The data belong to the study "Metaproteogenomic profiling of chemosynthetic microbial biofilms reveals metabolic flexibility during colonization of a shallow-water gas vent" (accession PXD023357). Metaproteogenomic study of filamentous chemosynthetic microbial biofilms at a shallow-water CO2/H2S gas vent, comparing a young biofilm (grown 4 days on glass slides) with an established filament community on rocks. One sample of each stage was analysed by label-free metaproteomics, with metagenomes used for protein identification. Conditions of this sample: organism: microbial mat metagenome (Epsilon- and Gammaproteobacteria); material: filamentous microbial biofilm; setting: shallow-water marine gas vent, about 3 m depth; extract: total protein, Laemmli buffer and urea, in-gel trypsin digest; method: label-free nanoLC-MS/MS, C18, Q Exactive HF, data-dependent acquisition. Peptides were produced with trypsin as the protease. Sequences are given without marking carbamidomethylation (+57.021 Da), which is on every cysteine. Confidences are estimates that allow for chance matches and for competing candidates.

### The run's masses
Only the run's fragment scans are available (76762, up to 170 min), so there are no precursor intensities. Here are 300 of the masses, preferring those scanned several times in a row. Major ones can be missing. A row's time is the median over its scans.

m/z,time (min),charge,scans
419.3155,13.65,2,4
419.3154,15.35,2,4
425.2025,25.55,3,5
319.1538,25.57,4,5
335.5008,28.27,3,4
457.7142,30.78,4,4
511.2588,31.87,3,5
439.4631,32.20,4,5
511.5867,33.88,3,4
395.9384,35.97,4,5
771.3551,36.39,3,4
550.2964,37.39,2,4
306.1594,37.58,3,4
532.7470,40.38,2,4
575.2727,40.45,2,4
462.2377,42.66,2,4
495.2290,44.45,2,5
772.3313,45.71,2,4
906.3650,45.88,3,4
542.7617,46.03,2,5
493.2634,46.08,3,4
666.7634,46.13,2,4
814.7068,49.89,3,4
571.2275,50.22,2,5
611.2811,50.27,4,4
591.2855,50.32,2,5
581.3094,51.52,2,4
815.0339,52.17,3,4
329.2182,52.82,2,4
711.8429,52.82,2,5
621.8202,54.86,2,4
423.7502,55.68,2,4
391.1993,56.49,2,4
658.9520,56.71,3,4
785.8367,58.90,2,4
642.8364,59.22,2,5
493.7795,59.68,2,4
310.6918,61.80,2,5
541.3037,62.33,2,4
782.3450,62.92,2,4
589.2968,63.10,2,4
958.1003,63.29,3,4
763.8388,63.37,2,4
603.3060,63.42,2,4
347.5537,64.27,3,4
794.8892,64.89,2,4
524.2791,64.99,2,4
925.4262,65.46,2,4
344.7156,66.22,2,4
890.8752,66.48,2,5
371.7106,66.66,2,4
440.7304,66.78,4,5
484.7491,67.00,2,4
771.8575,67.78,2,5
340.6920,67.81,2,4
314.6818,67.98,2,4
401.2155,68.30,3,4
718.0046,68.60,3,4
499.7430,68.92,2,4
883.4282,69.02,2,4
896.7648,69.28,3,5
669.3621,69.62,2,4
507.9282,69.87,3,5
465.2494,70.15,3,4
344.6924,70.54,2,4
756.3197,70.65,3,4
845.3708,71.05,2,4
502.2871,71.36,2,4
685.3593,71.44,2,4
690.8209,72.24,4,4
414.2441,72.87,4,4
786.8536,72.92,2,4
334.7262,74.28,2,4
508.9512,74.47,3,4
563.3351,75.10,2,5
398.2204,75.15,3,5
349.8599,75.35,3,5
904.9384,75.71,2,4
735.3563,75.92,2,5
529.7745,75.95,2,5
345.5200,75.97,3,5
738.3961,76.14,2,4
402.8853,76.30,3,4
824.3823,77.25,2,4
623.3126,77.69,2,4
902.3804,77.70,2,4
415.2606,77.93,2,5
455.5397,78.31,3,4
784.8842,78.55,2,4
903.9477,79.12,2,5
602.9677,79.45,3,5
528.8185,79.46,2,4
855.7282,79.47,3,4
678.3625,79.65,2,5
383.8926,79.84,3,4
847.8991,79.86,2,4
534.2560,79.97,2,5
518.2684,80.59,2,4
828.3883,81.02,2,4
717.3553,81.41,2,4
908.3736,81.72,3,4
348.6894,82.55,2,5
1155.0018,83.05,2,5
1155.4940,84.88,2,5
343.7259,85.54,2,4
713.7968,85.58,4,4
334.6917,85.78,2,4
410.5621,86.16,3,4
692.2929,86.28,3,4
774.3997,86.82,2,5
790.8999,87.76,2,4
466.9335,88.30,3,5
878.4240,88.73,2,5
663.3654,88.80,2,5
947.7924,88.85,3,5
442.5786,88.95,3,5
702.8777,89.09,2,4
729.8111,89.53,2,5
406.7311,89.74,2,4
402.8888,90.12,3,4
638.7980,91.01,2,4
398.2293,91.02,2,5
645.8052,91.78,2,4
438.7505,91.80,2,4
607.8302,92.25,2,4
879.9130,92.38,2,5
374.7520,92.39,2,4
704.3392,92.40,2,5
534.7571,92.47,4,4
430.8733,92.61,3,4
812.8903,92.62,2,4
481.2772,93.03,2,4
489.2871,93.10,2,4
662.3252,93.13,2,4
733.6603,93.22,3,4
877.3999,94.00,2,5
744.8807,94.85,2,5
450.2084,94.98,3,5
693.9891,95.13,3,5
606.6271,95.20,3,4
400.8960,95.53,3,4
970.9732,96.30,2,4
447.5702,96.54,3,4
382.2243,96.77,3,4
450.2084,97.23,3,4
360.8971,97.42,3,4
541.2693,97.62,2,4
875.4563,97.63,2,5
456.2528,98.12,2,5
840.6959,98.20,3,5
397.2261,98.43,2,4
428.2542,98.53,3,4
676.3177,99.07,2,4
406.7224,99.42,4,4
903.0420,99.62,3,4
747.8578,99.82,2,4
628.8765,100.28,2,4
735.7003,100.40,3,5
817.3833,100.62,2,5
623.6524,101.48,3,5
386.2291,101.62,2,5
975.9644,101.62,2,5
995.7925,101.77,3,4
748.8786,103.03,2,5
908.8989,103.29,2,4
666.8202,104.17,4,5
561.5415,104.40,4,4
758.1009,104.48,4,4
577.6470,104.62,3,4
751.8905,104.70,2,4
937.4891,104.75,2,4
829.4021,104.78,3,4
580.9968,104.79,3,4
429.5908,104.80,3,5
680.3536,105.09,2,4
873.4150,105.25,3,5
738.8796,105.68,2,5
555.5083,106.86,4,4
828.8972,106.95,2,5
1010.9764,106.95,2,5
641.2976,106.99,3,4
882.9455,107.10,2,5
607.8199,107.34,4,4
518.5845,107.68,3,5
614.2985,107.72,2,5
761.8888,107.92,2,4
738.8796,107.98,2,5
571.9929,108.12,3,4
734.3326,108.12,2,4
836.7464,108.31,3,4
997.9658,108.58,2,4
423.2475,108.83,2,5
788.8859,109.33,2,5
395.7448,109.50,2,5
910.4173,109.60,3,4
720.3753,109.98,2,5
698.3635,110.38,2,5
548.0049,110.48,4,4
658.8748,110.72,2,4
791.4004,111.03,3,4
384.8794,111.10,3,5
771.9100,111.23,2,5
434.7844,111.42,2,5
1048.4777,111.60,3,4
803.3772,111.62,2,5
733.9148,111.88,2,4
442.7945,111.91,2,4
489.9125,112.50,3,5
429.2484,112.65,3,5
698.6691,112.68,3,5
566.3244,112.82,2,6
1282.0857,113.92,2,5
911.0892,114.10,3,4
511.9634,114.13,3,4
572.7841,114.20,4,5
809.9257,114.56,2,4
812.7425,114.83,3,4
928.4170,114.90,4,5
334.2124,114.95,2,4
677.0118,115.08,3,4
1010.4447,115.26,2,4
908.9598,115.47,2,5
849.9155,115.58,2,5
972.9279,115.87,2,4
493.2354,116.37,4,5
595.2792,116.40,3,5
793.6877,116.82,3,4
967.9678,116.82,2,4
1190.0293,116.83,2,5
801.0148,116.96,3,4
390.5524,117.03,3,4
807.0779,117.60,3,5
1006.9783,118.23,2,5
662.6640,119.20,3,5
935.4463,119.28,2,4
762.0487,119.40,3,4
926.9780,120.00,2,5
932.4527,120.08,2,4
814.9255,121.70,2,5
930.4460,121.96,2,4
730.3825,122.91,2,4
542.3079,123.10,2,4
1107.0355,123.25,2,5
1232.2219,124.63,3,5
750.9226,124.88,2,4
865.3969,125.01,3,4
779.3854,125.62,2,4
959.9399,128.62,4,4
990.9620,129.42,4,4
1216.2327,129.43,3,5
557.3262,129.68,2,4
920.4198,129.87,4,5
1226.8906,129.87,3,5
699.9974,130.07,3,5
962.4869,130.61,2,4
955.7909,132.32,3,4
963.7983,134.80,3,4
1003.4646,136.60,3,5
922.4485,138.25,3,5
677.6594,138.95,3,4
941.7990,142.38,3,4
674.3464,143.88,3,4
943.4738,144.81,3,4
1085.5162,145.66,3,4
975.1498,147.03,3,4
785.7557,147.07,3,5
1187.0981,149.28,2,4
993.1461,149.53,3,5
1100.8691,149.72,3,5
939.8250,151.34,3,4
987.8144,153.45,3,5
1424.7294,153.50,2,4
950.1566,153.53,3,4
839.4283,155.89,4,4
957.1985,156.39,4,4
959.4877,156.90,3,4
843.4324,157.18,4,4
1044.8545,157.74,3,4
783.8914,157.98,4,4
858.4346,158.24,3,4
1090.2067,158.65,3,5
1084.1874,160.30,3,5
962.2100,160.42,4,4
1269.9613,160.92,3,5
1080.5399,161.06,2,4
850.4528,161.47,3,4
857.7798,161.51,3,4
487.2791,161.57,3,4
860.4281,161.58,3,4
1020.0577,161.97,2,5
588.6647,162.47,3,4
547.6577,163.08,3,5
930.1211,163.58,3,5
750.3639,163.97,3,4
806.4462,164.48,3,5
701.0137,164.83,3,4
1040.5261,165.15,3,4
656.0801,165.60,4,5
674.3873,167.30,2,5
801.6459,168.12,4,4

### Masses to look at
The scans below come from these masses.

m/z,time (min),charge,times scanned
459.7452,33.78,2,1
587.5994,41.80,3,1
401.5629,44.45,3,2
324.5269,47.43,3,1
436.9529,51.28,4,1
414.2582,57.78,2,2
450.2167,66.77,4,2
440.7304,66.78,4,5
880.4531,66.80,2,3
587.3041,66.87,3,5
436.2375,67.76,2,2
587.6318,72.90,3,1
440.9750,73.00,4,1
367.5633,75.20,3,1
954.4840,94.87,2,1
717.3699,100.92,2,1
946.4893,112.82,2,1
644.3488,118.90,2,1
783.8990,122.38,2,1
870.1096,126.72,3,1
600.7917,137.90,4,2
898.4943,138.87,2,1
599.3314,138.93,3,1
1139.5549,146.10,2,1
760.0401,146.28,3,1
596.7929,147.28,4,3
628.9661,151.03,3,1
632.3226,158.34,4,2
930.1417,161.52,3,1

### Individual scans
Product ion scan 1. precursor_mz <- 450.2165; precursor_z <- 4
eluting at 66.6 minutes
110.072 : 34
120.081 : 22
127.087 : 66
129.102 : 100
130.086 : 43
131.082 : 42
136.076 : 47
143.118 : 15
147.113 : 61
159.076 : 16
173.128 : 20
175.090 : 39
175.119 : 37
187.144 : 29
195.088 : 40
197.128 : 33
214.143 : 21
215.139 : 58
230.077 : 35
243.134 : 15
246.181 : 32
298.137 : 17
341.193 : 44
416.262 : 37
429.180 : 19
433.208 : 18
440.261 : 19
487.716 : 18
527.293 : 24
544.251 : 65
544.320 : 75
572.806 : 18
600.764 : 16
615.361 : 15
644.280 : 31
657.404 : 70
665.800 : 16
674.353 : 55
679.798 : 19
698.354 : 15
Proposed sequence: SASDKNVYVIGDAVGHK, carrying a calcium ion in place of two protons (+37.947 Da) at an undetermined site
Chance of being right: 40%
Other contenders: anything else (60%)
Peaks accounted for:
m/z 147.113: y1
m/z 341.193: y3
m/z 440.261: y4
m/z 159.076: b2
m/z 644.280: b12++
m/z 679.798: b13++
m/z 129.102: y1-H2O
m/z 130.086: y1-NH3
m/z 131.082: a2
m/z 110.072: imm. H
m/z 136.076: imm. Y

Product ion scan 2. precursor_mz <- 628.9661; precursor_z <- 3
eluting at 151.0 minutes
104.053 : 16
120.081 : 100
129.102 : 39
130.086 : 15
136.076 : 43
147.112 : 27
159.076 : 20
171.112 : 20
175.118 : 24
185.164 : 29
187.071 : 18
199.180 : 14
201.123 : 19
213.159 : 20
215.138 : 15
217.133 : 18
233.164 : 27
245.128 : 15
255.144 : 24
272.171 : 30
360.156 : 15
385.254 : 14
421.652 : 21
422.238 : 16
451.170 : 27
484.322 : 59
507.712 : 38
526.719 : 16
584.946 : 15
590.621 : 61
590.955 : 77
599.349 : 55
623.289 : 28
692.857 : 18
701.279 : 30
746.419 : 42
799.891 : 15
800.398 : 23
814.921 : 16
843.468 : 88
Proposed sequence: DGNFIEQSLPFDVIPR with a calcium ion in place of two protons (+37.947 Da) (unlocalised)
Chance of being right: 90%
Peaks accounted for:
m/z 175.118: y1
m/z 272.171: y2
m/z 385.254: y3
m/z 484.322: y4
m/z 599.349: y5
m/z 746.419: y6
m/z 843.468: y7
m/z 422.238: y7++
m/z 799.891: y13++
m/z 590.621: y15+++
m/z 255.144: y2-NH3
m/z 623.289: precursor-NH3+++
m/z 185.164: internal VI-CO
m/z 201.123: internal SL
m/z 213.159: internal VI
m/z 217.133: internal PF-CO
m/z 245.128: internal PF
m/z 360.156: internal PFD
m/z 120.081: imm. F
m/z 590.955: y15+++ 13C
m/z 800.398: y13++ 13C

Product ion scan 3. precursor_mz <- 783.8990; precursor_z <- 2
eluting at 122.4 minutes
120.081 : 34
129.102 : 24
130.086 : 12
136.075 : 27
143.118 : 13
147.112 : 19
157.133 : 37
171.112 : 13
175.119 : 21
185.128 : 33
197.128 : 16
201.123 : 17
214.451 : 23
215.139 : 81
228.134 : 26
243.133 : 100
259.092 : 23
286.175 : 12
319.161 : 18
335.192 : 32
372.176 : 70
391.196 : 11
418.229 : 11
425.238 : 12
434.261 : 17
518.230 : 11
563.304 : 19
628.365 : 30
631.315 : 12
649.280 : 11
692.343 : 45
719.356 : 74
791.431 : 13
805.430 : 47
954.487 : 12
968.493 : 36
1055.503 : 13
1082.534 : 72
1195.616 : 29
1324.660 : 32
Proposed sequence: IEEINYIEEVSTK
Chance of being right: 99%
Peaks accounted for:
m/z 147.112: y1
m/z 335.192: y3
m/z 434.261: y4
m/z 563.304: y5
m/z 692.343: y6
m/z 805.430: y7
m/z 968.493: y8
m/z 1082.534: y9
m/z 1195.616: y10
m/z 1324.660: y11
m/z 243.133: b2
m/z 372.176: b3
m/z 129.102: y1-H2O
m/z 130.086: y1-NH3
m/z 215.139: a2
m/z 228.134: internal IN
m/z 259.092: internal EE
m/z 391.196: internal INY
m/z 136.075: imm. Y

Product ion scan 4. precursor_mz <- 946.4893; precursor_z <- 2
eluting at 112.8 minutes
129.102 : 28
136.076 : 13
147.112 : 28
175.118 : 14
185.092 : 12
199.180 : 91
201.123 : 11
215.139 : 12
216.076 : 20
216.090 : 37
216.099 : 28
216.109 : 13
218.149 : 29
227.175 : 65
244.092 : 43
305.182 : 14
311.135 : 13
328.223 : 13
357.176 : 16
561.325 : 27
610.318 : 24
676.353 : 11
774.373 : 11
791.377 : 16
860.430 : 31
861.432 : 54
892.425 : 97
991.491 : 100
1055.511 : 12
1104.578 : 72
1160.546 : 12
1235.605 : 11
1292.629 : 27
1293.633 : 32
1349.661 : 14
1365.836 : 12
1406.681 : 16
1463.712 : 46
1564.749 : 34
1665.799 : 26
Proposed sequence: IITTGGGGMIVTDDETLAK
Chance of being right: 99%
Peaks accounted for:
m/z 147.112: y1
m/z 218.149: y2
m/z 561.325: y5
m/z 676.353: y6
m/z 791.377: y7
m/z 892.425: y8
m/z 991.491: y9
m/z 1104.578: y10
m/z 1292.629: y12
m/z 1349.661: y13
m/z 1406.681: y14
m/z 1463.712: y15
m/z 1564.749: y16
m/z 1665.799: y17
m/z 227.175: b2
m/z 328.223: b3
m/z 129.102: y1-H2O
m/z 201.123: y2-NH3
m/z 774.373: y16-NH3++
m/z 199.180: a2
m/z 215.139: internal IT
m/z 216.099: internal TGG
m/z 1293.633: y12 13C

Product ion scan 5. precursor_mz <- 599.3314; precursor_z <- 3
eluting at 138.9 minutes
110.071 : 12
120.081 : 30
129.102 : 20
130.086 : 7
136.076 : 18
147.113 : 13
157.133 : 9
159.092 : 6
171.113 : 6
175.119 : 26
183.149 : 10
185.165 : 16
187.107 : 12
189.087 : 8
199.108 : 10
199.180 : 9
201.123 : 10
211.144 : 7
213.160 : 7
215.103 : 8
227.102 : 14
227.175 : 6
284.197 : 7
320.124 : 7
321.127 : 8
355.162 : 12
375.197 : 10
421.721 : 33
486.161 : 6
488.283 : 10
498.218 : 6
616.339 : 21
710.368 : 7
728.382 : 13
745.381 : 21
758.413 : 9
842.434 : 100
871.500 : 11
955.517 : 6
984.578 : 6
Proposed sequence: LVEESLGLLPEQLAER
Chance of being right: 99%
Peaks accounted for:
m/z 175.119: y1
m/z 375.197: y3
m/z 488.283: y4
m/z 616.339: y5
m/z 745.381: y6
m/z 842.434: y7
m/z 421.721: y7++
m/z 955.517: y8
m/z 213.160: b2
m/z 728.382: b7
m/z 710.368: b7-H2O
m/z 185.165: a2
m/z 171.113: internal LG
m/z 183.149: internal LP-CO
m/z 199.108: internal PE-CO
m/z 199.180: internal LL-CO
m/z 201.123: internal SL
m/z 211.144: internal LP
m/z 227.102: internal PE
m/z 227.175: internal LL
m/z 284.197: internal LGL
m/z 355.162: internal PEQ

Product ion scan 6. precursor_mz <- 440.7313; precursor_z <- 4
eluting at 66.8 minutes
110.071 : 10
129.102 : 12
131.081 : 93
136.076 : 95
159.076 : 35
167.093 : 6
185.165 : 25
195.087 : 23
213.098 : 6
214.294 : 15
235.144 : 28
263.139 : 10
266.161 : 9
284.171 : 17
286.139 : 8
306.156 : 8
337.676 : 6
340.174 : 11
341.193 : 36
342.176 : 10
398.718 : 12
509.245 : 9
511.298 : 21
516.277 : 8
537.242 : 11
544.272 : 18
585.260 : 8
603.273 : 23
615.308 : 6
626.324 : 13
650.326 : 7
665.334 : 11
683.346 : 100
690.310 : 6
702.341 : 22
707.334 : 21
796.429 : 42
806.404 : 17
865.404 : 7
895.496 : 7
Proposed sequence: SASDKNVYVIGDAVGHK
Chance of being right: 99%
Peaks accounted for:
m/z 284.171: y2
m/z 341.193: y3
m/z 511.298: y5
m/z 626.324: y6
m/z 683.346: y7
m/z 342.176: y7++
m/z 796.429: y8
m/z 398.718: y8++
m/z 895.496: y9
m/z 159.076: b2
m/z 603.273: b6
m/z 702.341: b7
m/z 865.404: b8
m/z 129.102: y1-H2O
m/z 266.161: y2-H2O
m/z 665.334: y7-H2O
m/z 585.260: b6-H2O
m/z 131.081: a2
m/z 167.093: internal GH-CO
m/z 195.087: internal GH
m/z 235.144: internal VY-CO
m/z 263.139: internal VY
m/z 286.139: internal IGD
m/z 110.071: imm. H
m/z 136.076: imm. Y

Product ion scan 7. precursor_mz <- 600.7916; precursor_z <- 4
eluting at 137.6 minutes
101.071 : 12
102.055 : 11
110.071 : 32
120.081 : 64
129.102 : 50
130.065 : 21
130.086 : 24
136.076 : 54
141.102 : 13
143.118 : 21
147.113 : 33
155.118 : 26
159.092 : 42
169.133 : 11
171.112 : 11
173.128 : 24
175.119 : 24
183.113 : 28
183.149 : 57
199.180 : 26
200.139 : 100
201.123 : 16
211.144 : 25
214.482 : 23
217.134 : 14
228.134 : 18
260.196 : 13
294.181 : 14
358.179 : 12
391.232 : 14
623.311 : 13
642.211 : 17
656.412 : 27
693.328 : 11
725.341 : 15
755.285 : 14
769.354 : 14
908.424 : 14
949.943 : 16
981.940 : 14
Proposed sequence: NLPIM[+15.9949]TSIEHWDHAFNSPFK
Chance of being right: 45%
Other contenders: NLPIM[+15.9949]TSLEHWDHAFNSPFK (45%)
The I/L forms fit the peaks equally well.
Peaks accounted for (top candidate):
m/z 147.113: y1
m/z 294.181: y2
m/z 391.232: y3
m/z 693.328: y11++
m/z 908.424: y15++
m/z 981.940: y16++
m/z 228.134: b2
m/z 129.102: y1-H2O
m/z 130.086: y1-NH3
m/z 949.943: y16-CH4SO++
m/z 200.139: a2
m/z 358.179: internal PIM[+15.9949]
m/z 102.055: imm. E
m/z 110.071: imm. H
m/z 120.081: imm. F
m/z 159.092: imm. W

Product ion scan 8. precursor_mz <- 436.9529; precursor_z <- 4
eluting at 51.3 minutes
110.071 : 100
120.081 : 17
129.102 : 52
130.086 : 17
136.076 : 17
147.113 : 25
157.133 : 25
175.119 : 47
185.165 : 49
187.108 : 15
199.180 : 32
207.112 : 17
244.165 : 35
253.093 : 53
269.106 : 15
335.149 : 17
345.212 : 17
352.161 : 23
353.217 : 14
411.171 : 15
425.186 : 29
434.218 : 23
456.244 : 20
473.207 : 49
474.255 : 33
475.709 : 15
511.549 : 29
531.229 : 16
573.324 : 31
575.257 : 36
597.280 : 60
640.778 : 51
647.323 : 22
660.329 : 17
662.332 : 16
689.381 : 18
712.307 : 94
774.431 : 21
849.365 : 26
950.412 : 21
Proposed sequence: IVDHMAQTHDYVCR
Chance of being right: 99%
Peaks accounted for:
m/z 175.119: y1
m/z 335.149: y2
m/z 434.218: y3
m/z 597.280: y4
m/z 712.307: y5
m/z 849.365: y6
m/z 425.186: y6++
m/z 950.412: y7
m/z 475.709: y7++
m/z 575.257: y9++
m/z 640.778: y10++
m/z 473.207: y11+++
m/z 511.549: y12+++
m/z 531.229: y8-NH3++
m/z 185.165: a2
m/z 253.093: internal DH
m/z 269.106: internal HM
m/z 352.161: internal VDH
m/z 110.071: imm. H
m/z 136.076: imm. Y

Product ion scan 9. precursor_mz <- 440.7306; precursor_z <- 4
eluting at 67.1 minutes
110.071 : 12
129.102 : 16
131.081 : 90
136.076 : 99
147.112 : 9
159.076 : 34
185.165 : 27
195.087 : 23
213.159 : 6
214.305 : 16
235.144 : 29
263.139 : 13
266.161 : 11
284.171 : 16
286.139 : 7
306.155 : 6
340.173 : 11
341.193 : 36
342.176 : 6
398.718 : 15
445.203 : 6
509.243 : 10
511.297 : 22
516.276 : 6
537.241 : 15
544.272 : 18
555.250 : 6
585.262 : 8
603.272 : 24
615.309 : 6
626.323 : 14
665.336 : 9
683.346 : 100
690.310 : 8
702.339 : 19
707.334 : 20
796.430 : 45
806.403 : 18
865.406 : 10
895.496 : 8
The same precursor as scan 6 and at about the same time. The peaks in common include scan 6's y3, y5, y6, y7, y7++, y8, y8++ and y9.
Proposed sequence: SASDKNVYVIGDAVGHK
Chance of being right: 99%
Peaks accounted for:
m/z 147.112: y1
m/z 284.171: y2
m/z 341.193: y3
m/z 511.297: y5
m/z 626.323: y6
m/z 683.346: y7
m/z 342.176: y7++
m/z 796.430: y8
m/z 398.718: y8++
m/z 895.496: y9
m/z 159.076: b2
m/z 603.272: b6
m/z 702.339: b7
m/z 865.406: b8
m/z 129.102: y1-H2O
m/z 266.161: y2-H2O
m/z 665.336: y7-H2O
m/z 585.262: b6-H2O
m/z 131.081: a2
m/z 185.165: internal VI-CO
m/z 195.087: internal GH
m/z 213.159: internal VI
m/z 235.144: internal VY-CO
m/z 263.139: internal VY
m/z 286.139: internal IGD
m/z 445.203: internal SDKN
m/z 110.071: imm. H
m/z 136.076: imm. Y

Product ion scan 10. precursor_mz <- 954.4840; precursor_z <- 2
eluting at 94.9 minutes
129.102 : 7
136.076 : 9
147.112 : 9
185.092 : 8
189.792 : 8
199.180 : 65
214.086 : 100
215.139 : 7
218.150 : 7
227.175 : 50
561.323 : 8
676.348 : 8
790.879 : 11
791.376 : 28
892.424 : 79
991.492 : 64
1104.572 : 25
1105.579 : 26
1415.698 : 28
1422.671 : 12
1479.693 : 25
Compared with scan 4, the neutral mass is about 15.99 Da heavier. The peaks in common include that scan's y1, y2, y5, y6, y7, y8, y9 and y10. Shifted by that mass: scan 4's y14 to 1422.671, y15 to 1479.693.
Proposed sequence: IITTGGGGM[+15.9949]IVTDDETLAK
Chance of being right: 99%
Peaks accounted for:
m/z 147.112: y1
m/z 218.150: y2
m/z 561.323: y5
m/z 676.348: y6
m/z 791.376: y7
m/z 892.424: y8
m/z 991.492: y9
m/z 1104.572: y10
m/z 1422.671: y14
m/z 1479.693: y15
m/z 790.879: y16++
m/z 227.175: b2
m/z 129.102: y1-H2O
m/z 1415.698: y15-CH4SO
m/z 199.180: a2
m/z 215.139: internal IT
m/z 1105.579: y10 13C

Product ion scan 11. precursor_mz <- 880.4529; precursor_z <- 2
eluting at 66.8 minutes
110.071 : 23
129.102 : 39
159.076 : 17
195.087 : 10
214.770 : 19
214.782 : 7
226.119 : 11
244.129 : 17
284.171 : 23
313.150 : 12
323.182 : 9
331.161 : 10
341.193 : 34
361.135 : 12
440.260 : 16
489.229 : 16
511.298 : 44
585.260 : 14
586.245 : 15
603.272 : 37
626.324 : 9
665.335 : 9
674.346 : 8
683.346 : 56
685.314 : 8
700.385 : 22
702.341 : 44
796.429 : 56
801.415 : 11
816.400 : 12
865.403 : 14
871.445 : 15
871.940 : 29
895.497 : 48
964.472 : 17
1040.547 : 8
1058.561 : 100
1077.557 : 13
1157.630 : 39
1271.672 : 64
Same neutral mass as scan 9, in a different charge state and at about the same time. The peaks in common include that scan's b8, y2, y3, y5, y6, y7, y8 and y9.
Proposed sequence: SASDKNVYVIGDAVGHK
Chance of being right: 99%
Peaks accounted for:
m/z 284.171: y2
m/z 341.193: y3
m/z 440.260: y4
m/z 511.298: y5
m/z 626.324: y6
m/z 683.346: y7
m/z 796.429: y8
m/z 895.497: y9
m/z 1058.561: y10
m/z 1157.630: y11
m/z 1271.672: y12
m/z 700.385: y13++
m/z 801.415: y15++
m/z 159.076: b2
m/z 361.135: b4
m/z 489.229: b5
m/z 603.272: b6
m/z 702.341: b7
m/z 865.403: b8
m/z 964.472: b9
m/z 1077.557: b10
m/z 129.102: y1-H2O
m/z 323.182: y3-H2O
m/z 665.335: y7-H2O
m/z 1040.547: y10-H2O
m/z 585.260: b6-H2O
m/z 586.245: b6-NH3
m/z 685.314: b7-NH3
m/z 674.346: a7
m/z 871.445: precursor-H2O++
m/z 871.940: precursor-NH3++
m/z 195.087: internal GH
m/z 244.129: internal DK
m/z 313.150: internal SDK-H2O
m/z 331.161: internal SDK
m/z 110.071: imm. H

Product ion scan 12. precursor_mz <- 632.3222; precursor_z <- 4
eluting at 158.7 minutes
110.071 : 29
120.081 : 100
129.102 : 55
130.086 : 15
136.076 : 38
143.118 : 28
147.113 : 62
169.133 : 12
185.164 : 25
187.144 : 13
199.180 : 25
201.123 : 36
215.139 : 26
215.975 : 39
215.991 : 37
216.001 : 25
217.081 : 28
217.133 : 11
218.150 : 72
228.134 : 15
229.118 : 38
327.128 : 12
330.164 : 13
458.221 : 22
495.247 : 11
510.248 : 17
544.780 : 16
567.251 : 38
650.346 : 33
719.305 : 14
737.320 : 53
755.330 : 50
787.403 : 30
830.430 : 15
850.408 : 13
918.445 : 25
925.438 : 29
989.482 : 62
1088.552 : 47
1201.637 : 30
Proposed sequence: N[+0.9840]GGHLSSTLGATDIIVAMHAVFDAK
Chance of being right: 45%
Other contenders: N[+0.9840]GGHLSSTLGATDLIVAMHAVFDAK (45%); anything else (10%)
The I/L forms fit the peaks equally well.
Peaks accounted for (top candidate):
m/z 147.113: y1
m/z 218.150: y2
m/z 650.346: y6
m/z 787.403: y7
m/z 918.445: y8
m/z 989.482: y9
m/z 495.247: y9++
m/z 1088.552: y10
m/z 544.780: y10++
m/z 1201.637: y11
m/z 567.251: b6
m/z 755.330: b8
m/z 925.438: b10
m/z 129.102: y1-H2O
m/z 130.086: y1-NH3
m/z 201.123: y2-NH3
m/z 737.320: b8-H2O
m/z 850.408: b9-H2O
m/z 187.144: internal TL-CO
m/z 215.139: internal TL
m/z 217.081: internal TD
m/z 229.118: internal DI
m/z 330.164: internal TDI
m/z 110.071: imm. H
m/z 120.081: imm. F

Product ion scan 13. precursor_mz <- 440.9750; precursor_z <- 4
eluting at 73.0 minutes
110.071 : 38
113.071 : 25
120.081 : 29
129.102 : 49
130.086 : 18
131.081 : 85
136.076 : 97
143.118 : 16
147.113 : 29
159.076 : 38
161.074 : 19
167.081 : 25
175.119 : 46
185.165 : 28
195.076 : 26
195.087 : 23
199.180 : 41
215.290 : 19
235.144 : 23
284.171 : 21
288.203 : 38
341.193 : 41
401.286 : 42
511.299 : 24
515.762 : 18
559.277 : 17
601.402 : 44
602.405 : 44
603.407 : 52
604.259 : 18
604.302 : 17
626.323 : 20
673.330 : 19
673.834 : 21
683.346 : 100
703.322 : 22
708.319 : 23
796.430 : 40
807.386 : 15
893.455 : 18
Compared with scan 6, this peptide measures about 0.97 Da heavier. Recurring here: scan 6's b2, y2, y3, y5, y6, y7 and y8. Shifted by that mass: scan 6's b6 to 604.259, b7 to 703.322.
Proposed sequence: SASDKN[+0.9840]VYVIGDAVGHK
Chance of being right: 95%
Peaks accounted for:
m/z 147.113: y1
m/z 284.171: y2
m/z 341.193: y3
m/z 511.299: y5
m/z 626.323: y6
m/z 683.346: y7
m/z 796.430: y8
m/z 159.076: b2
m/z 604.259: b6
m/z 703.322: b7
m/z 129.102: y1-H2O
m/z 130.086: y1-NH3
m/z 559.277: b11-H2O++
m/z 131.081: a2
m/z 195.087: internal GH
m/z 110.071: imm. H
m/z 136.076: imm. Y

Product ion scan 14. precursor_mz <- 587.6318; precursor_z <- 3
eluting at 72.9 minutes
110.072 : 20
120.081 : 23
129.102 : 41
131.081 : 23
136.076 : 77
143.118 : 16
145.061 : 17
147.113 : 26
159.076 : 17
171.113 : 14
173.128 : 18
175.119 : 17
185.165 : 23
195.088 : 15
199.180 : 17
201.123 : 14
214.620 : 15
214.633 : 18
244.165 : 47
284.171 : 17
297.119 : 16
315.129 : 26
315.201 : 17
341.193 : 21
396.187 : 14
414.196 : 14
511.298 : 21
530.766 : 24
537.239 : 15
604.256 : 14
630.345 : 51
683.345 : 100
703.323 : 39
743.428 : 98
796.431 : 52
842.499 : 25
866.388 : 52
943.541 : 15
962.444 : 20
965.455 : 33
Same neutral mass as scan 13, at another charge and at about the same time. The peaks in common include scan 13's b6, b7, y1, y2, y3, y5, y7 and y8.
Proposed sequence: SASDKN[+0.9840]VYVIGDAVGHK
Chance of being right: 95%
Peaks accounted for:
m/z 147.113: y1
m/z 284.171: y2
m/z 341.193: y3
m/z 511.298: y5
m/z 683.345: y7
m/z 796.431: y8
m/z 159.076: b2
m/z 604.256: b6
m/z 703.323: b7
m/z 866.388: b8
m/z 965.455: b9
m/z 129.102: y1-H2O
m/z 530.766: b10-H2O++
m/z 131.081: a2
m/z 143.118: internal IG-CO
m/z 171.113: internal IG
m/z 195.088: internal GH
m/z 110.072: imm. H
m/z 136.076: imm. Y

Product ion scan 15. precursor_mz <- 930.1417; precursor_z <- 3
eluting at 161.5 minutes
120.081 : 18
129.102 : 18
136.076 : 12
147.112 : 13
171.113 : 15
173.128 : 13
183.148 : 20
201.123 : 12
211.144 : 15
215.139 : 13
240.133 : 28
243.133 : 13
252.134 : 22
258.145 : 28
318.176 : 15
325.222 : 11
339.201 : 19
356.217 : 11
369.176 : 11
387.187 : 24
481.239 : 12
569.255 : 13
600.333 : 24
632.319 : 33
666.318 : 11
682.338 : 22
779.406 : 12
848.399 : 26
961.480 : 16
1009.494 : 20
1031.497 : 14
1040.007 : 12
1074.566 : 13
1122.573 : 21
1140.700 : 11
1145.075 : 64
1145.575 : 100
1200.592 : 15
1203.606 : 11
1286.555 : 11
Proposed sequence: IGSLEPIQIDDEFKELLSEPWMAK
Chance of being right: 85%
Other contenders: anything else (15%)
Peaks accounted for:
m/z 147.112: y1
m/z 632.319: y5
m/z 848.399: y7
m/z 961.480: y8
m/z 481.239: y8++
m/z 1074.566: y9
m/z 1203.606: y10
m/z 1040.007: y17++
m/z 1145.075: y19++
m/z 171.113: b2
m/z 258.145: b3
m/z 129.102: y1-H2O
m/z 201.123: y2-NH3
m/z 1031.497: y17-NH3++
m/z 1200.592: y20-H2O++
m/z 240.133: b3-H2O
m/z 183.148: internal PI-CO
m/z 211.144: internal PI
m/z 215.139: internal LE-CO
m/z 243.133: internal LE
m/z 339.201: internal PIQ
m/z 356.217: internal ELL
m/z 387.187: internal GSLE
m/z 682.338: internal PIQIDD
m/z 120.081: imm. F
m/z 1145.575: y19++ 13C

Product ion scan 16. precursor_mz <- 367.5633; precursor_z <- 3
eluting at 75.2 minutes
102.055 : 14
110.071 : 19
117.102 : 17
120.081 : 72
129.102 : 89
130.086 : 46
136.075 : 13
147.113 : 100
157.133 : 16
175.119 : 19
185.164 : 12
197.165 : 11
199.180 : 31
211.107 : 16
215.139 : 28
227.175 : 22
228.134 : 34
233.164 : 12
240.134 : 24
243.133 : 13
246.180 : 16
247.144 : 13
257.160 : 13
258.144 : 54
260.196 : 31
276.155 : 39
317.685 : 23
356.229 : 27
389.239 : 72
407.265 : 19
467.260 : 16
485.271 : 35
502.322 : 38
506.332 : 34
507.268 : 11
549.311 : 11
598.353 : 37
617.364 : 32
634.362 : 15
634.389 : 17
Proposed sequence: KEQVILIEK via the M+1 peak
Chance of being right: 80%
Other contenders: LKNELLEIK via the M+1 peak (20%)
Another sequence also explains some of the peaks.
Peaks accounted for (top candidate):
m/z 147.113: y1
m/z 276.155: y2
m/z 389.239: y3
m/z 502.322: y4
m/z 258.144: b2
m/z 485.271: b4
m/z 598.353: b5
m/z 129.102: y1-H2O
m/z 130.086: y1-NH3
m/z 240.134: b2-H2O
m/z 467.260: b4-H2O
m/z 199.180: internal IL-CO
m/z 215.139: internal IE-CO
m/z 227.175: internal IL
m/z 228.134: internal QV
m/z 243.133: internal IE
m/z 102.055: imm. E

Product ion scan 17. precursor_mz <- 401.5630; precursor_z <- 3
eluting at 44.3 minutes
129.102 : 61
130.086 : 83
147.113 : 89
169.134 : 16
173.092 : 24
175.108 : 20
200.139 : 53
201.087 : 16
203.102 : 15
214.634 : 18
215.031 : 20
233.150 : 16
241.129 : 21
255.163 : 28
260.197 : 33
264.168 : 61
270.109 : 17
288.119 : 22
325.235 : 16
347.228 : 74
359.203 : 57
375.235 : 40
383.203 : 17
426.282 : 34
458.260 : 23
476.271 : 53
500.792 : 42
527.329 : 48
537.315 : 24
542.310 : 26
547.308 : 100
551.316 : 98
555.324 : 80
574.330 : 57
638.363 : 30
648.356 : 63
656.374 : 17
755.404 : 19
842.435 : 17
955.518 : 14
Proposed sequence: unidentified

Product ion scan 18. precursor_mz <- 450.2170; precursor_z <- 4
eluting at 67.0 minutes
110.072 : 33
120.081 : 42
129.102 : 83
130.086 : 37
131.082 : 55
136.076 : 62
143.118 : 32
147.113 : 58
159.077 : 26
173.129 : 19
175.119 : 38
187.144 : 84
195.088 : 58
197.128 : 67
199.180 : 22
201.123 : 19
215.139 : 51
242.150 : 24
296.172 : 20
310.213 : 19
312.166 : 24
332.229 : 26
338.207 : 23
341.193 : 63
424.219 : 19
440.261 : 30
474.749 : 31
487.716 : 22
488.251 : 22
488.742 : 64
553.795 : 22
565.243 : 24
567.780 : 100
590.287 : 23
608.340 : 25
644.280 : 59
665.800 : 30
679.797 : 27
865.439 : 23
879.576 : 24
Proposed sequence: SASDKNVYVIGDAVGHK, carrying a calcium ion in place of two protons (+37.947 Da) at an undetermined site
Chance of being right: 40%
Other contenders: anything else (60%)
Peaks accounted for:
m/z 147.113: y1
m/z 341.193: y3
m/z 440.261: y4
m/z 159.077: b2
m/z 644.280: b12++
m/z 679.797: b13++
m/z 129.102: y1-H2O
m/z 130.086: y1-NH3
m/z 131.082: a2
m/z 110.072: imm. H
m/z 136.076: imm. Y

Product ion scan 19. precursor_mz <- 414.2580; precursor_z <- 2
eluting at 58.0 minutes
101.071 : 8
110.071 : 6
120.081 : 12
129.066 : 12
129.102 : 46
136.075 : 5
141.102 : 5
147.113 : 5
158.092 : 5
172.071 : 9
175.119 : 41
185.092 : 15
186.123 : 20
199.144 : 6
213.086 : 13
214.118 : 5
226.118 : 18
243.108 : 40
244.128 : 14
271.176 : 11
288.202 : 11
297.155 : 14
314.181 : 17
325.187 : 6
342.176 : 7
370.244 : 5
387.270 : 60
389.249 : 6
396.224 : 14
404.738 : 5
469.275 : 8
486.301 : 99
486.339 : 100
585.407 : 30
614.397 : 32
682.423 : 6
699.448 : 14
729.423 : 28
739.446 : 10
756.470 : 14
Proposed sequence: AGNVVVIR
Chance of being right: 99%
Peaks accounted for:
m/z 175.119: y1
m/z 288.202: y2
m/z 387.270: y3
m/z 486.339: y4
m/z 585.407: y5
m/z 699.448: y6
m/z 756.470: y7
m/z 129.066: b2
m/z 243.108: b3
m/z 342.176: b4
m/z 158.092: y1-NH3
m/z 271.176: y2-NH3
m/z 370.244: y3-NH3
m/z 682.423: y6-NH3
m/z 739.446: y7-NH3
m/z 101.071: a2
m/z 314.181: a4
m/z 172.071: internal GN
m/z 186.123: internal NV-CO
m/z 199.144: internal VV
m/z 214.118: internal NV

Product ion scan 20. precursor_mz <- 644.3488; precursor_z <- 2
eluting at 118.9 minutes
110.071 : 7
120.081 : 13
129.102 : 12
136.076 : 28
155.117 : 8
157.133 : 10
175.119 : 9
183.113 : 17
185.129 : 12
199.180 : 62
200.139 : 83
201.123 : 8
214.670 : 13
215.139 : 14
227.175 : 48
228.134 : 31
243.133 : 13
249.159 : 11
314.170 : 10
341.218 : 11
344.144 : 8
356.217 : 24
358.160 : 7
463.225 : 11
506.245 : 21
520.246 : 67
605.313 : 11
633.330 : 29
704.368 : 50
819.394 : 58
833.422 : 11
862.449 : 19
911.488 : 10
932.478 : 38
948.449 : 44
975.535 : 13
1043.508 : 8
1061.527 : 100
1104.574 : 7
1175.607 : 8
Proposed sequence: LLELDALGGSGSR
Chance of being right: 99%
Peaks accounted for:
m/z 175.119: y1
m/z 463.225: y5
m/z 520.246: y6
m/z 633.330: y7
m/z 704.368: y8
m/z 819.394: y9
m/z 932.478: y10
m/z 1061.527: y11
m/z 227.175: b2
m/z 356.217: b3
m/z 1043.508: y11-H2O
m/z 199.180: a2
m/z 157.133: internal AL-CO
m/z 185.129: internal AL
m/z 215.139: internal LE-CO
m/z 243.133: internal LE
m/z 358.160: internal ELD
Further peaks fit a co-eluting peptide: NLIDEVVTEEK, 2+, precursor 644.83. Ions: b2 228.134, b3 341.218, y4 506.245, y5 605.313, y7 833.422, y8 948.449

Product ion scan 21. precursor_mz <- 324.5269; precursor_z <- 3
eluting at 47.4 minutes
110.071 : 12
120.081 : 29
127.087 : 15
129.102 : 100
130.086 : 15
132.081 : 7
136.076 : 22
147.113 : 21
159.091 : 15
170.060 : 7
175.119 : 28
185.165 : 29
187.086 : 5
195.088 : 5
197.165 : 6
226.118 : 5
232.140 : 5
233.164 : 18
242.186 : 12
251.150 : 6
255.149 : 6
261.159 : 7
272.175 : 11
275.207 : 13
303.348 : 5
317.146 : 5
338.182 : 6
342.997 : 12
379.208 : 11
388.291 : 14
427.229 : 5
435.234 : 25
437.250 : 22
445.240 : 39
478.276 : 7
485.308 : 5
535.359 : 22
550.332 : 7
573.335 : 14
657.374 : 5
Proposed sequence: VWIKPGSGK
Chance of being right: 90%
Peaks accounted for:
m/z 147.113: y1
m/z 445.240: y5
m/z 573.335: y6
m/z 129.102: y1-H2O
m/z 130.086: y1-NH3
m/z 427.229: y5-H2O
m/z 159.091: imm. W

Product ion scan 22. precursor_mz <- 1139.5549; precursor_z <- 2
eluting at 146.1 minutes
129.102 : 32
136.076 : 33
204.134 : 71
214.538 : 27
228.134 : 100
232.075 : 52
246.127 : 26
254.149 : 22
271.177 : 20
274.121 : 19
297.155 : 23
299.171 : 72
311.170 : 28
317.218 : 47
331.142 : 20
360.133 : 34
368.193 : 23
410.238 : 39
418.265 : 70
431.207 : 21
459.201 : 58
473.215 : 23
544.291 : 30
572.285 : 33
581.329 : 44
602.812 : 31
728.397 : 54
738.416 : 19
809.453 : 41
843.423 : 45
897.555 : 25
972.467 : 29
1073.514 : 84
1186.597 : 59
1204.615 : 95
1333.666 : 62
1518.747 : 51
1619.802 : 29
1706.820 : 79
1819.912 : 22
Proposed sequence: GAVACISTGQFLTEDFYTLGK
Chance of being right: 99%
Peaks accounted for:
m/z 204.134: y2
m/z 317.218: y3
m/z 418.265: y4
m/z 581.329: y5
m/z 728.397: y6
m/z 843.423: y7
m/z 972.467: y8
m/z 1073.514: y9
m/z 1186.597: y10
m/z 1333.666: y11
m/z 1518.747: y13
m/z 1619.802: y14
m/z 1706.820: y15
m/z 1819.912: y16
m/z 228.134: b3
m/z 299.171: b4
m/z 459.201: b5
m/z 572.285: b6
m/z 129.102: y1-H2O
m/z 271.177: a4
m/z 431.207: a5
m/z 544.291: a6
m/z 232.075: internal AC
m/z 246.127: internal CI-CO
m/z 274.121: internal CI
m/z 331.142: internal VAC
m/z 136.076: imm. Y

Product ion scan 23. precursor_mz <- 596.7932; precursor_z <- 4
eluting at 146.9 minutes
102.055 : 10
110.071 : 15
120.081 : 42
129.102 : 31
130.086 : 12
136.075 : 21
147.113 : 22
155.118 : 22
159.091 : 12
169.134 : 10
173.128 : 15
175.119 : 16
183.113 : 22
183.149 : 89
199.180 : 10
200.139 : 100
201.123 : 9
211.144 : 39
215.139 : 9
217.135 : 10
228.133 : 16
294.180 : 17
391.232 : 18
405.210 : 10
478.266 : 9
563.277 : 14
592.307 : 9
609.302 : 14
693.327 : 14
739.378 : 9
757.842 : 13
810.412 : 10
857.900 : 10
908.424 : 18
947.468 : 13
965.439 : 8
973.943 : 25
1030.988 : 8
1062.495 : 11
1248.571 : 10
Proposed sequence: NLPIMTSIEHWDHAFNSPFK
Chance of being right: 50%
Other contenders: NLPIMTSLEHWDHAFNSPFK (50%)
The I/L forms fit the peaks equally well.
Peaks accounted for (top candidate):
m/z 147.113: y1
m/z 294.180: y2
m/z 391.232: y3
m/z 478.266: y4
m/z 592.307: y5
m/z 739.378: y6
m/z 810.412: y7
m/z 947.468: y8
m/z 1062.495: y9
m/z 1248.571: y10
m/z 693.327: y11++
m/z 757.842: y12++
m/z 857.900: y14++
m/z 908.424: y15++
m/z 973.943: y16++
m/z 228.133: b2
m/z 129.102: y1-H2O
m/z 130.086: y1-NH3
m/z 965.439: y16-NH3++
m/z 200.139: a2
m/z 173.128: internal SI-CO
m/z 183.113: internal SI-H2O
m/z 183.149: internal LP-CO
m/z 201.123: internal SI
m/z 211.144: internal LP
m/z 102.055: imm. E
m/z 110.071: imm. H
m/z 120.081: imm. F
m/z 159.091: imm. W

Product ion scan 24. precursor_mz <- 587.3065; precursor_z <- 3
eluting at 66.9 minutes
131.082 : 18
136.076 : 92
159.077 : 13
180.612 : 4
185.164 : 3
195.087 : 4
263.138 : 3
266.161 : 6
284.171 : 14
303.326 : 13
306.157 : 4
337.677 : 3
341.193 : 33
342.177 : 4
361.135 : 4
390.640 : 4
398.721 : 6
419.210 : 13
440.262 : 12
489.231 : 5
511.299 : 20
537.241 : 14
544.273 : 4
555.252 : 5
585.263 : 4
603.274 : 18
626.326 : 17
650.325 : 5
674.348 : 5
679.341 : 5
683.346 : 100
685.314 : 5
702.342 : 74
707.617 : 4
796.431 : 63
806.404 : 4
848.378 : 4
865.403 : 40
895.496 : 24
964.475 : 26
Same neutral mass as scan 6, in a different charge state and at about the same time. The peaks in common include scan 6's y3, y5, y6, y7, y7++, y8, y8++ and y9.
Proposed sequence: SASDKNVYVIGDAVGHK
Chance of being right: 99%
Peaks accounted for:
m/z 284.171: y2
m/z 341.193: y3
m/z 440.262: y4
m/z 511.299: y5
m/z 626.326: y6
m/z 683.346: y7
m/z 342.177: y7++
m/z 796.431: y8
m/z 398.721: y8++
m/z 895.496: y9
m/z 159.077: b2
m/z 361.135: b4
m/z 489.231: b5
m/z 603.274: b6
m/z 702.342: b7
m/z 865.403: b8
m/z 964.475: b9
m/z 266.161: y2-H2O
m/z 585.263: b6-H2O
m/z 685.314: b7-NH3
m/z 848.378: b8-NH3
m/z 131.082: a2
m/z 674.348: a7
m/z 195.087: internal GH
m/z 263.138: internal VY
m/z 136.076: imm. Y

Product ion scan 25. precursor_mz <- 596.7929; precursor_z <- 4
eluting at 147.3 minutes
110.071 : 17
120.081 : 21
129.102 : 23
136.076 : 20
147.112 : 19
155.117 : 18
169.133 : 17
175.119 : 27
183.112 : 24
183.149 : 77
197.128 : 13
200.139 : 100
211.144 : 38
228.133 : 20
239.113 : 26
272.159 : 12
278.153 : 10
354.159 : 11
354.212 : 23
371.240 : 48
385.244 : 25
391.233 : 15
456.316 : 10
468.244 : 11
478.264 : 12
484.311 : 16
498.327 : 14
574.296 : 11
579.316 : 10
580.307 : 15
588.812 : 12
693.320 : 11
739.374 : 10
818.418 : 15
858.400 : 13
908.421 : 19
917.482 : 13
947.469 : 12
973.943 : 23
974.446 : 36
Proposed sequence: NLPIMTSIEHWDHAFNSPFK
Chance of being right: 45%
Other contenders: NLPIMTSLEHWDHAFNSPFK (45%)
The I/L forms fit the peaks equally well.
Peaks accounted for (top candidate):
m/z 147.112: y1
m/z 391.233: y3
m/z 478.264: y4
m/z 739.374: y6
m/z 947.469: y8
m/z 693.320: y11++
m/z 908.421: y15++
m/z 973.943: y16++
m/z 228.133: b2
m/z 129.102: y1-H2O
m/z 574.296: y5-H2O
m/z 200.139: a2
m/z 110.071: imm. H
m/z 120.081: imm. F
m/z 974.446: y16++ 13C

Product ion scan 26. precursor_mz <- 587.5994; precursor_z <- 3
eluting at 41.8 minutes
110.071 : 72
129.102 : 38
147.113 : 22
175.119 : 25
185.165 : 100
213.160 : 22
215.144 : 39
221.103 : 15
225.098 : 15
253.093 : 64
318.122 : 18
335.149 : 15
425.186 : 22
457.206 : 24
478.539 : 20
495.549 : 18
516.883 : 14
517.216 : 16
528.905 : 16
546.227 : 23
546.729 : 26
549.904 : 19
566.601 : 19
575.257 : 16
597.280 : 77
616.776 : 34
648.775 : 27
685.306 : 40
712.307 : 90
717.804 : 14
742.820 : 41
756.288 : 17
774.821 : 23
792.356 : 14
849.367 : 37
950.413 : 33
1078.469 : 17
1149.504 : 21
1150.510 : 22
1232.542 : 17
Compared with scan 8, the neutral mass is about 15.99 Da heavier. Recurring here: that scan's y1, y2, y4, y5, y6, y6++, y7 and y9++. Moved by the same mass, divided by the ion's charge: scan 8's y10++ to 648.775, y11+++ to 478.539, y12+++ to 516.883.
Proposed sequence: IVDHM[+15.9949]AQTHDYVCR
Chance of being right: 99%
Peaks accounted for:
m/z 175.119: y1
m/z 335.149: y2
m/z 597.280: y4
m/z 712.307: y5
m/z 849.367: y6
m/z 425.186: y6++
m/z 950.413: y7
m/z 1078.469: y8
m/z 1149.504: y9
m/z 575.257: y9++
m/z 648.775: y10++
m/z 478.539: y11+++
m/z 774.821: y12++
m/z 516.883: y12+++
m/z 549.904: y13+++
m/z 213.160: b2
m/z 318.122: y2-NH3
m/z 1232.542: y10-CH4SO
m/z 616.776: y10-CH4SO++
m/z 742.820: y12-CH4SO++
m/z 185.165: a2
m/z 225.098: internal DH-CO
m/z 253.093: internal DH
m/z 110.071: imm. H
m/z 517.216: y12+++ 13C
m/z 1150.510: y9 13C

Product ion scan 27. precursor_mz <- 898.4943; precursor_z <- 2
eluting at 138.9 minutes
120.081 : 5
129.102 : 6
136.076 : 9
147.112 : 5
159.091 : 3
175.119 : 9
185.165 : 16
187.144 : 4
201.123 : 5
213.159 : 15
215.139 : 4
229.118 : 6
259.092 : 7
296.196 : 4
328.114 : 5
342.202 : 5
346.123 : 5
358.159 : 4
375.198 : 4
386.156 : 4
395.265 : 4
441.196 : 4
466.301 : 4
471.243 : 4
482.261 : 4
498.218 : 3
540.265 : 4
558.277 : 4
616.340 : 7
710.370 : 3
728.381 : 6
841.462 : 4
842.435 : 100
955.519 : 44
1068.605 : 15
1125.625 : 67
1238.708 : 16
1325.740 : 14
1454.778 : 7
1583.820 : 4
Same neutral mass as scan 5, in a different charge state and at about the same time. The peaks in common include scan 5's b2, b7, y1, y3, y5, y7 and y8.
Proposed sequence: LVEESLGLLPEQLAER
Chance of being right: 99%
Peaks accounted for:
m/z 175.119: y1
m/z 375.198: y3
m/z 616.340: y5
m/z 842.435: y7
m/z 955.519: y8
m/z 1068.605: y9
m/z 1125.625: y10
m/z 1238.708: y11
m/z 1325.740: y12
m/z 1454.778: y13
m/z 1583.820: y14
m/z 213.159: b2
m/z 342.202: b3
m/z 471.243: b4
m/z 558.277: b5
m/z 728.381: b7
m/z 841.462: b8
m/z 540.265: b5-H2O
m/z 710.370: b7-H2O
m/z 185.165: a2
m/z 201.123: internal SL
m/z 229.118: internal VE
m/z 259.092: internal EE
m/z 328.114: internal EES-H2O
m/z 346.123: internal EES
m/z 358.159: internal VEE

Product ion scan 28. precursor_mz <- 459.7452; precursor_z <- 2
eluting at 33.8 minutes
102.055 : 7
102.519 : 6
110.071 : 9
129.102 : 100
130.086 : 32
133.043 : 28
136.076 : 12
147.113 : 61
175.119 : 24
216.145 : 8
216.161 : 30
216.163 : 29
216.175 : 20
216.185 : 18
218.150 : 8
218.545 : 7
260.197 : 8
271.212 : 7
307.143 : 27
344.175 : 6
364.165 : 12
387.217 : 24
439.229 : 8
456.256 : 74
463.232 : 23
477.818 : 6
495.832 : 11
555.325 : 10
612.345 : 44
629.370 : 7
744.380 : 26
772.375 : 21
Proposed sequence: RLADVGCK
Chance of being right: 80%
Other contenders: anything else (20%)
Peaks accounted for:
m/z 147.113: y1
m/z 307.143: y2
m/z 364.165: y3
m/z 463.232: y4
m/z 456.256: b4
m/z 555.325: b5
m/z 612.345: b6
m/z 772.375: b7
m/z 129.102: y1-H2O
m/z 130.086: y1-NH3
m/z 439.229: b4-NH3
m/z 744.380: a7
m/z 133.043: imm. C(cam)

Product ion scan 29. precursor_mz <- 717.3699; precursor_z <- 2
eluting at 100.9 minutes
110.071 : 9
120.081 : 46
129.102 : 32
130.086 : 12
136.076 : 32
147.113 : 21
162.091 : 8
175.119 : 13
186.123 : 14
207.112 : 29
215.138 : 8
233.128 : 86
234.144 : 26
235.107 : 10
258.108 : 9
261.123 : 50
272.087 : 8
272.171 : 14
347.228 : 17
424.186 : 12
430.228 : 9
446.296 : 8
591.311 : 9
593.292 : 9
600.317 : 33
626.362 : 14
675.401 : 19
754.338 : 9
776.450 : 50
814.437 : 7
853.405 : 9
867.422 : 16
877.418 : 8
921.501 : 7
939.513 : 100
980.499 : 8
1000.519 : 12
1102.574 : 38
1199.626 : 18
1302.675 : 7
Proposed sequence: FSPYYTTQVISK
Chance of being right: 99%
Peaks accounted for:
m/z 147.113: y1
m/z 234.144: y2
m/z 347.228: y3
m/z 446.296: y4
m/z 675.401: y6
m/z 776.450: y7
m/z 939.513: y8
m/z 1102.574: y9
m/z 1199.626: y10
m/z 600.317: y10++
m/z 235.107: b2
m/z 129.102: y1-H2O
m/z 130.086: y1-NH3
m/z 921.501: y8-H2O
m/z 591.311: y10-H2O++
m/z 207.112: a2
m/z 233.128: internal PY-CO
m/z 261.123: internal PY
m/z 424.186: internal PYY
m/z 430.228: internal TTQV
m/z 754.338: internal PYYTTQ
m/z 120.081: imm. F
m/z 136.076: imm. Y

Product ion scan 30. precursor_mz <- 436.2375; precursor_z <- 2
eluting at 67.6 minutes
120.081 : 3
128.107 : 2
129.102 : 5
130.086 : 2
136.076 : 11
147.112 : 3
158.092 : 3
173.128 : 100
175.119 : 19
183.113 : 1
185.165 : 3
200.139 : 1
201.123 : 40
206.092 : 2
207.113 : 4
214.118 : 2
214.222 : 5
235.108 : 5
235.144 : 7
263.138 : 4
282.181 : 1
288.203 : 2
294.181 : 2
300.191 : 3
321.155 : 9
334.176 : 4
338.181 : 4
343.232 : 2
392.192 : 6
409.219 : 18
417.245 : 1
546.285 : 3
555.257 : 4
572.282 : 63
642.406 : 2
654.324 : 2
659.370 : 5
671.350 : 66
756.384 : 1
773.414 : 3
Proposed sequence: SLVYAYR
Chance of being right: 95%
Peaks accounted for:
m/z 175.119: y1
m/z 338.181: y2
m/z 409.219: y3
m/z 572.282: y4
m/z 671.350: y5
m/z 201.123: b2
m/z 300.191: b3
m/z 158.092: y1-NH3
m/z 321.155: y2-NH3
m/z 392.192: y3-NH3
m/z 555.257: y4-NH3
m/z 654.324: y5-NH3
m/z 183.113: b2-H2O
m/z 282.181: b3-H2O
m/z 173.128: a2
m/z 207.113: internal YA-CO
m/z 235.108: internal YA
m/z 235.144: internal VY-CO
m/z 263.138: internal VY
m/z 334.176: internal VYA
m/z 136.076: imm. Y

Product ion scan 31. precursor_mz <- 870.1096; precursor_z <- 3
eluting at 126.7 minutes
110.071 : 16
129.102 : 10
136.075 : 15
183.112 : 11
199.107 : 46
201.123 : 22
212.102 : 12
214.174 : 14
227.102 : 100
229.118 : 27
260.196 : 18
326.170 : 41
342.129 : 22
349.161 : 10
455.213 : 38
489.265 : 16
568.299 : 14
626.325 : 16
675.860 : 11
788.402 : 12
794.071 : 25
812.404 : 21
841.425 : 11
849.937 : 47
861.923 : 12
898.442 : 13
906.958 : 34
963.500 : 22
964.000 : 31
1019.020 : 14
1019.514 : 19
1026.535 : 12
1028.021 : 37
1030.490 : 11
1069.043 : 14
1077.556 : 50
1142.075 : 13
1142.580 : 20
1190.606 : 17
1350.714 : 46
Proposed sequence: no reliable match

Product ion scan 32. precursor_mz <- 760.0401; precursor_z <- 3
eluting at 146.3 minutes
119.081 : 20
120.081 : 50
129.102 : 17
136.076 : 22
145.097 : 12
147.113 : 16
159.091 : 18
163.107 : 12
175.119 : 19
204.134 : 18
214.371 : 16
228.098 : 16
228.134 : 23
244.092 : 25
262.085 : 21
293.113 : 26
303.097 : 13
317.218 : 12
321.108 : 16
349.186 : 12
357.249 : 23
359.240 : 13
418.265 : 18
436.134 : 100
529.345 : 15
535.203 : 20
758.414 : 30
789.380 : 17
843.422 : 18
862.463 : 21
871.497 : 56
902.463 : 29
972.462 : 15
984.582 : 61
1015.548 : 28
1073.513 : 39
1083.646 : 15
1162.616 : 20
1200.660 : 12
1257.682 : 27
Same neutral mass as scan 22, in a different charge state and at about the same time. Shared peaks include that scan's b3, y2, y3, y4, y7, y8 and y9.
Proposed sequence: GAVACISTGQFLTEDFYTLGK
Chance of being right: 90%
Peaks accounted for:
m/z 147.113: y1
m/z 204.134: y2
m/z 317.218: y3
m/z 418.265: y4
m/z 843.422: y7
m/z 972.462: y8
m/z 1073.513: y9
m/z 228.134: b3
m/z 129.102: y1-H2O
m/z 120.081: imm. F
m/z 136.076: imm. Y

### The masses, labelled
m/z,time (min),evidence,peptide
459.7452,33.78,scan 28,RLADVGCK (uncertain)
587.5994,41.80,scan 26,IVDHM[+15.9949]AQTHDYVCR
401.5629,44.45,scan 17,unassigned
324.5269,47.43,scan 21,VWIKPGSGK
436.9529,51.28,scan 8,IVDHMAQTHDYVCR
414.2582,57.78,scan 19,AGNVVVIR
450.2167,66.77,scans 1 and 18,SASDKNVYVIGDAVGHK + a calcium ion in place of two protons (+37.947 Da) (site open) (only a guess)
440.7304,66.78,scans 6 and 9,SASDKNVYVIGDAVGHK
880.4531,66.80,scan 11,SASDKNVYVIGDAVGHK
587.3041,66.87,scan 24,SASDKNVYVIGDAVGHK
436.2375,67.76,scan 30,SLVYAYR
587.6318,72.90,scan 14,SASDKN[+0.9840]VYVIGDAVGHK
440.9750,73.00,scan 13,SASDKN[+0.9840]VYVIGDAVGHK
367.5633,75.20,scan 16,KEQVILIEK via the M+1 peak (uncertain)
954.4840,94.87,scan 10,IITTGGGGM[+15.9949]IVTDDETLAK
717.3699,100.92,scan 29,FSPYYTTQVISK
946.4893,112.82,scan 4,IITTGGGGMIVTDDETLAK
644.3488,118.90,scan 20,LLELDALGGSGSR
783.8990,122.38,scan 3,IEEINYIEEVSTK
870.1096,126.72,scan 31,unassigned
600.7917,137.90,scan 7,NLPIM[+15.9949]TSIEHWDHAFNSPFK (I or L uncertain)
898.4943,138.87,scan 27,LVEESLGLLPEQLAER
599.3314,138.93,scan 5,LVEESLGLLPEQLAER
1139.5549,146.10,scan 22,GAVACISTGQFLTEDFYTLGK
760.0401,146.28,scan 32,GAVACISTGQFLTEDFYTLGK
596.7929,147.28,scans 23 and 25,NLPIMTSIEHWDHAFNSPFK (I or L uncertain)
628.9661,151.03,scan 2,"DGNFIEQSLPFDVIPR and a calcium ion in place of two protons (+37.947 Da), position not fixed by the fragments"
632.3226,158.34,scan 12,N[+0.9840]GGHLSSTLGATDIIVAMHAVFDAK (I or L uncertain)
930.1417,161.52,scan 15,IGSLEPIQIDDEFKELLSEPWMAK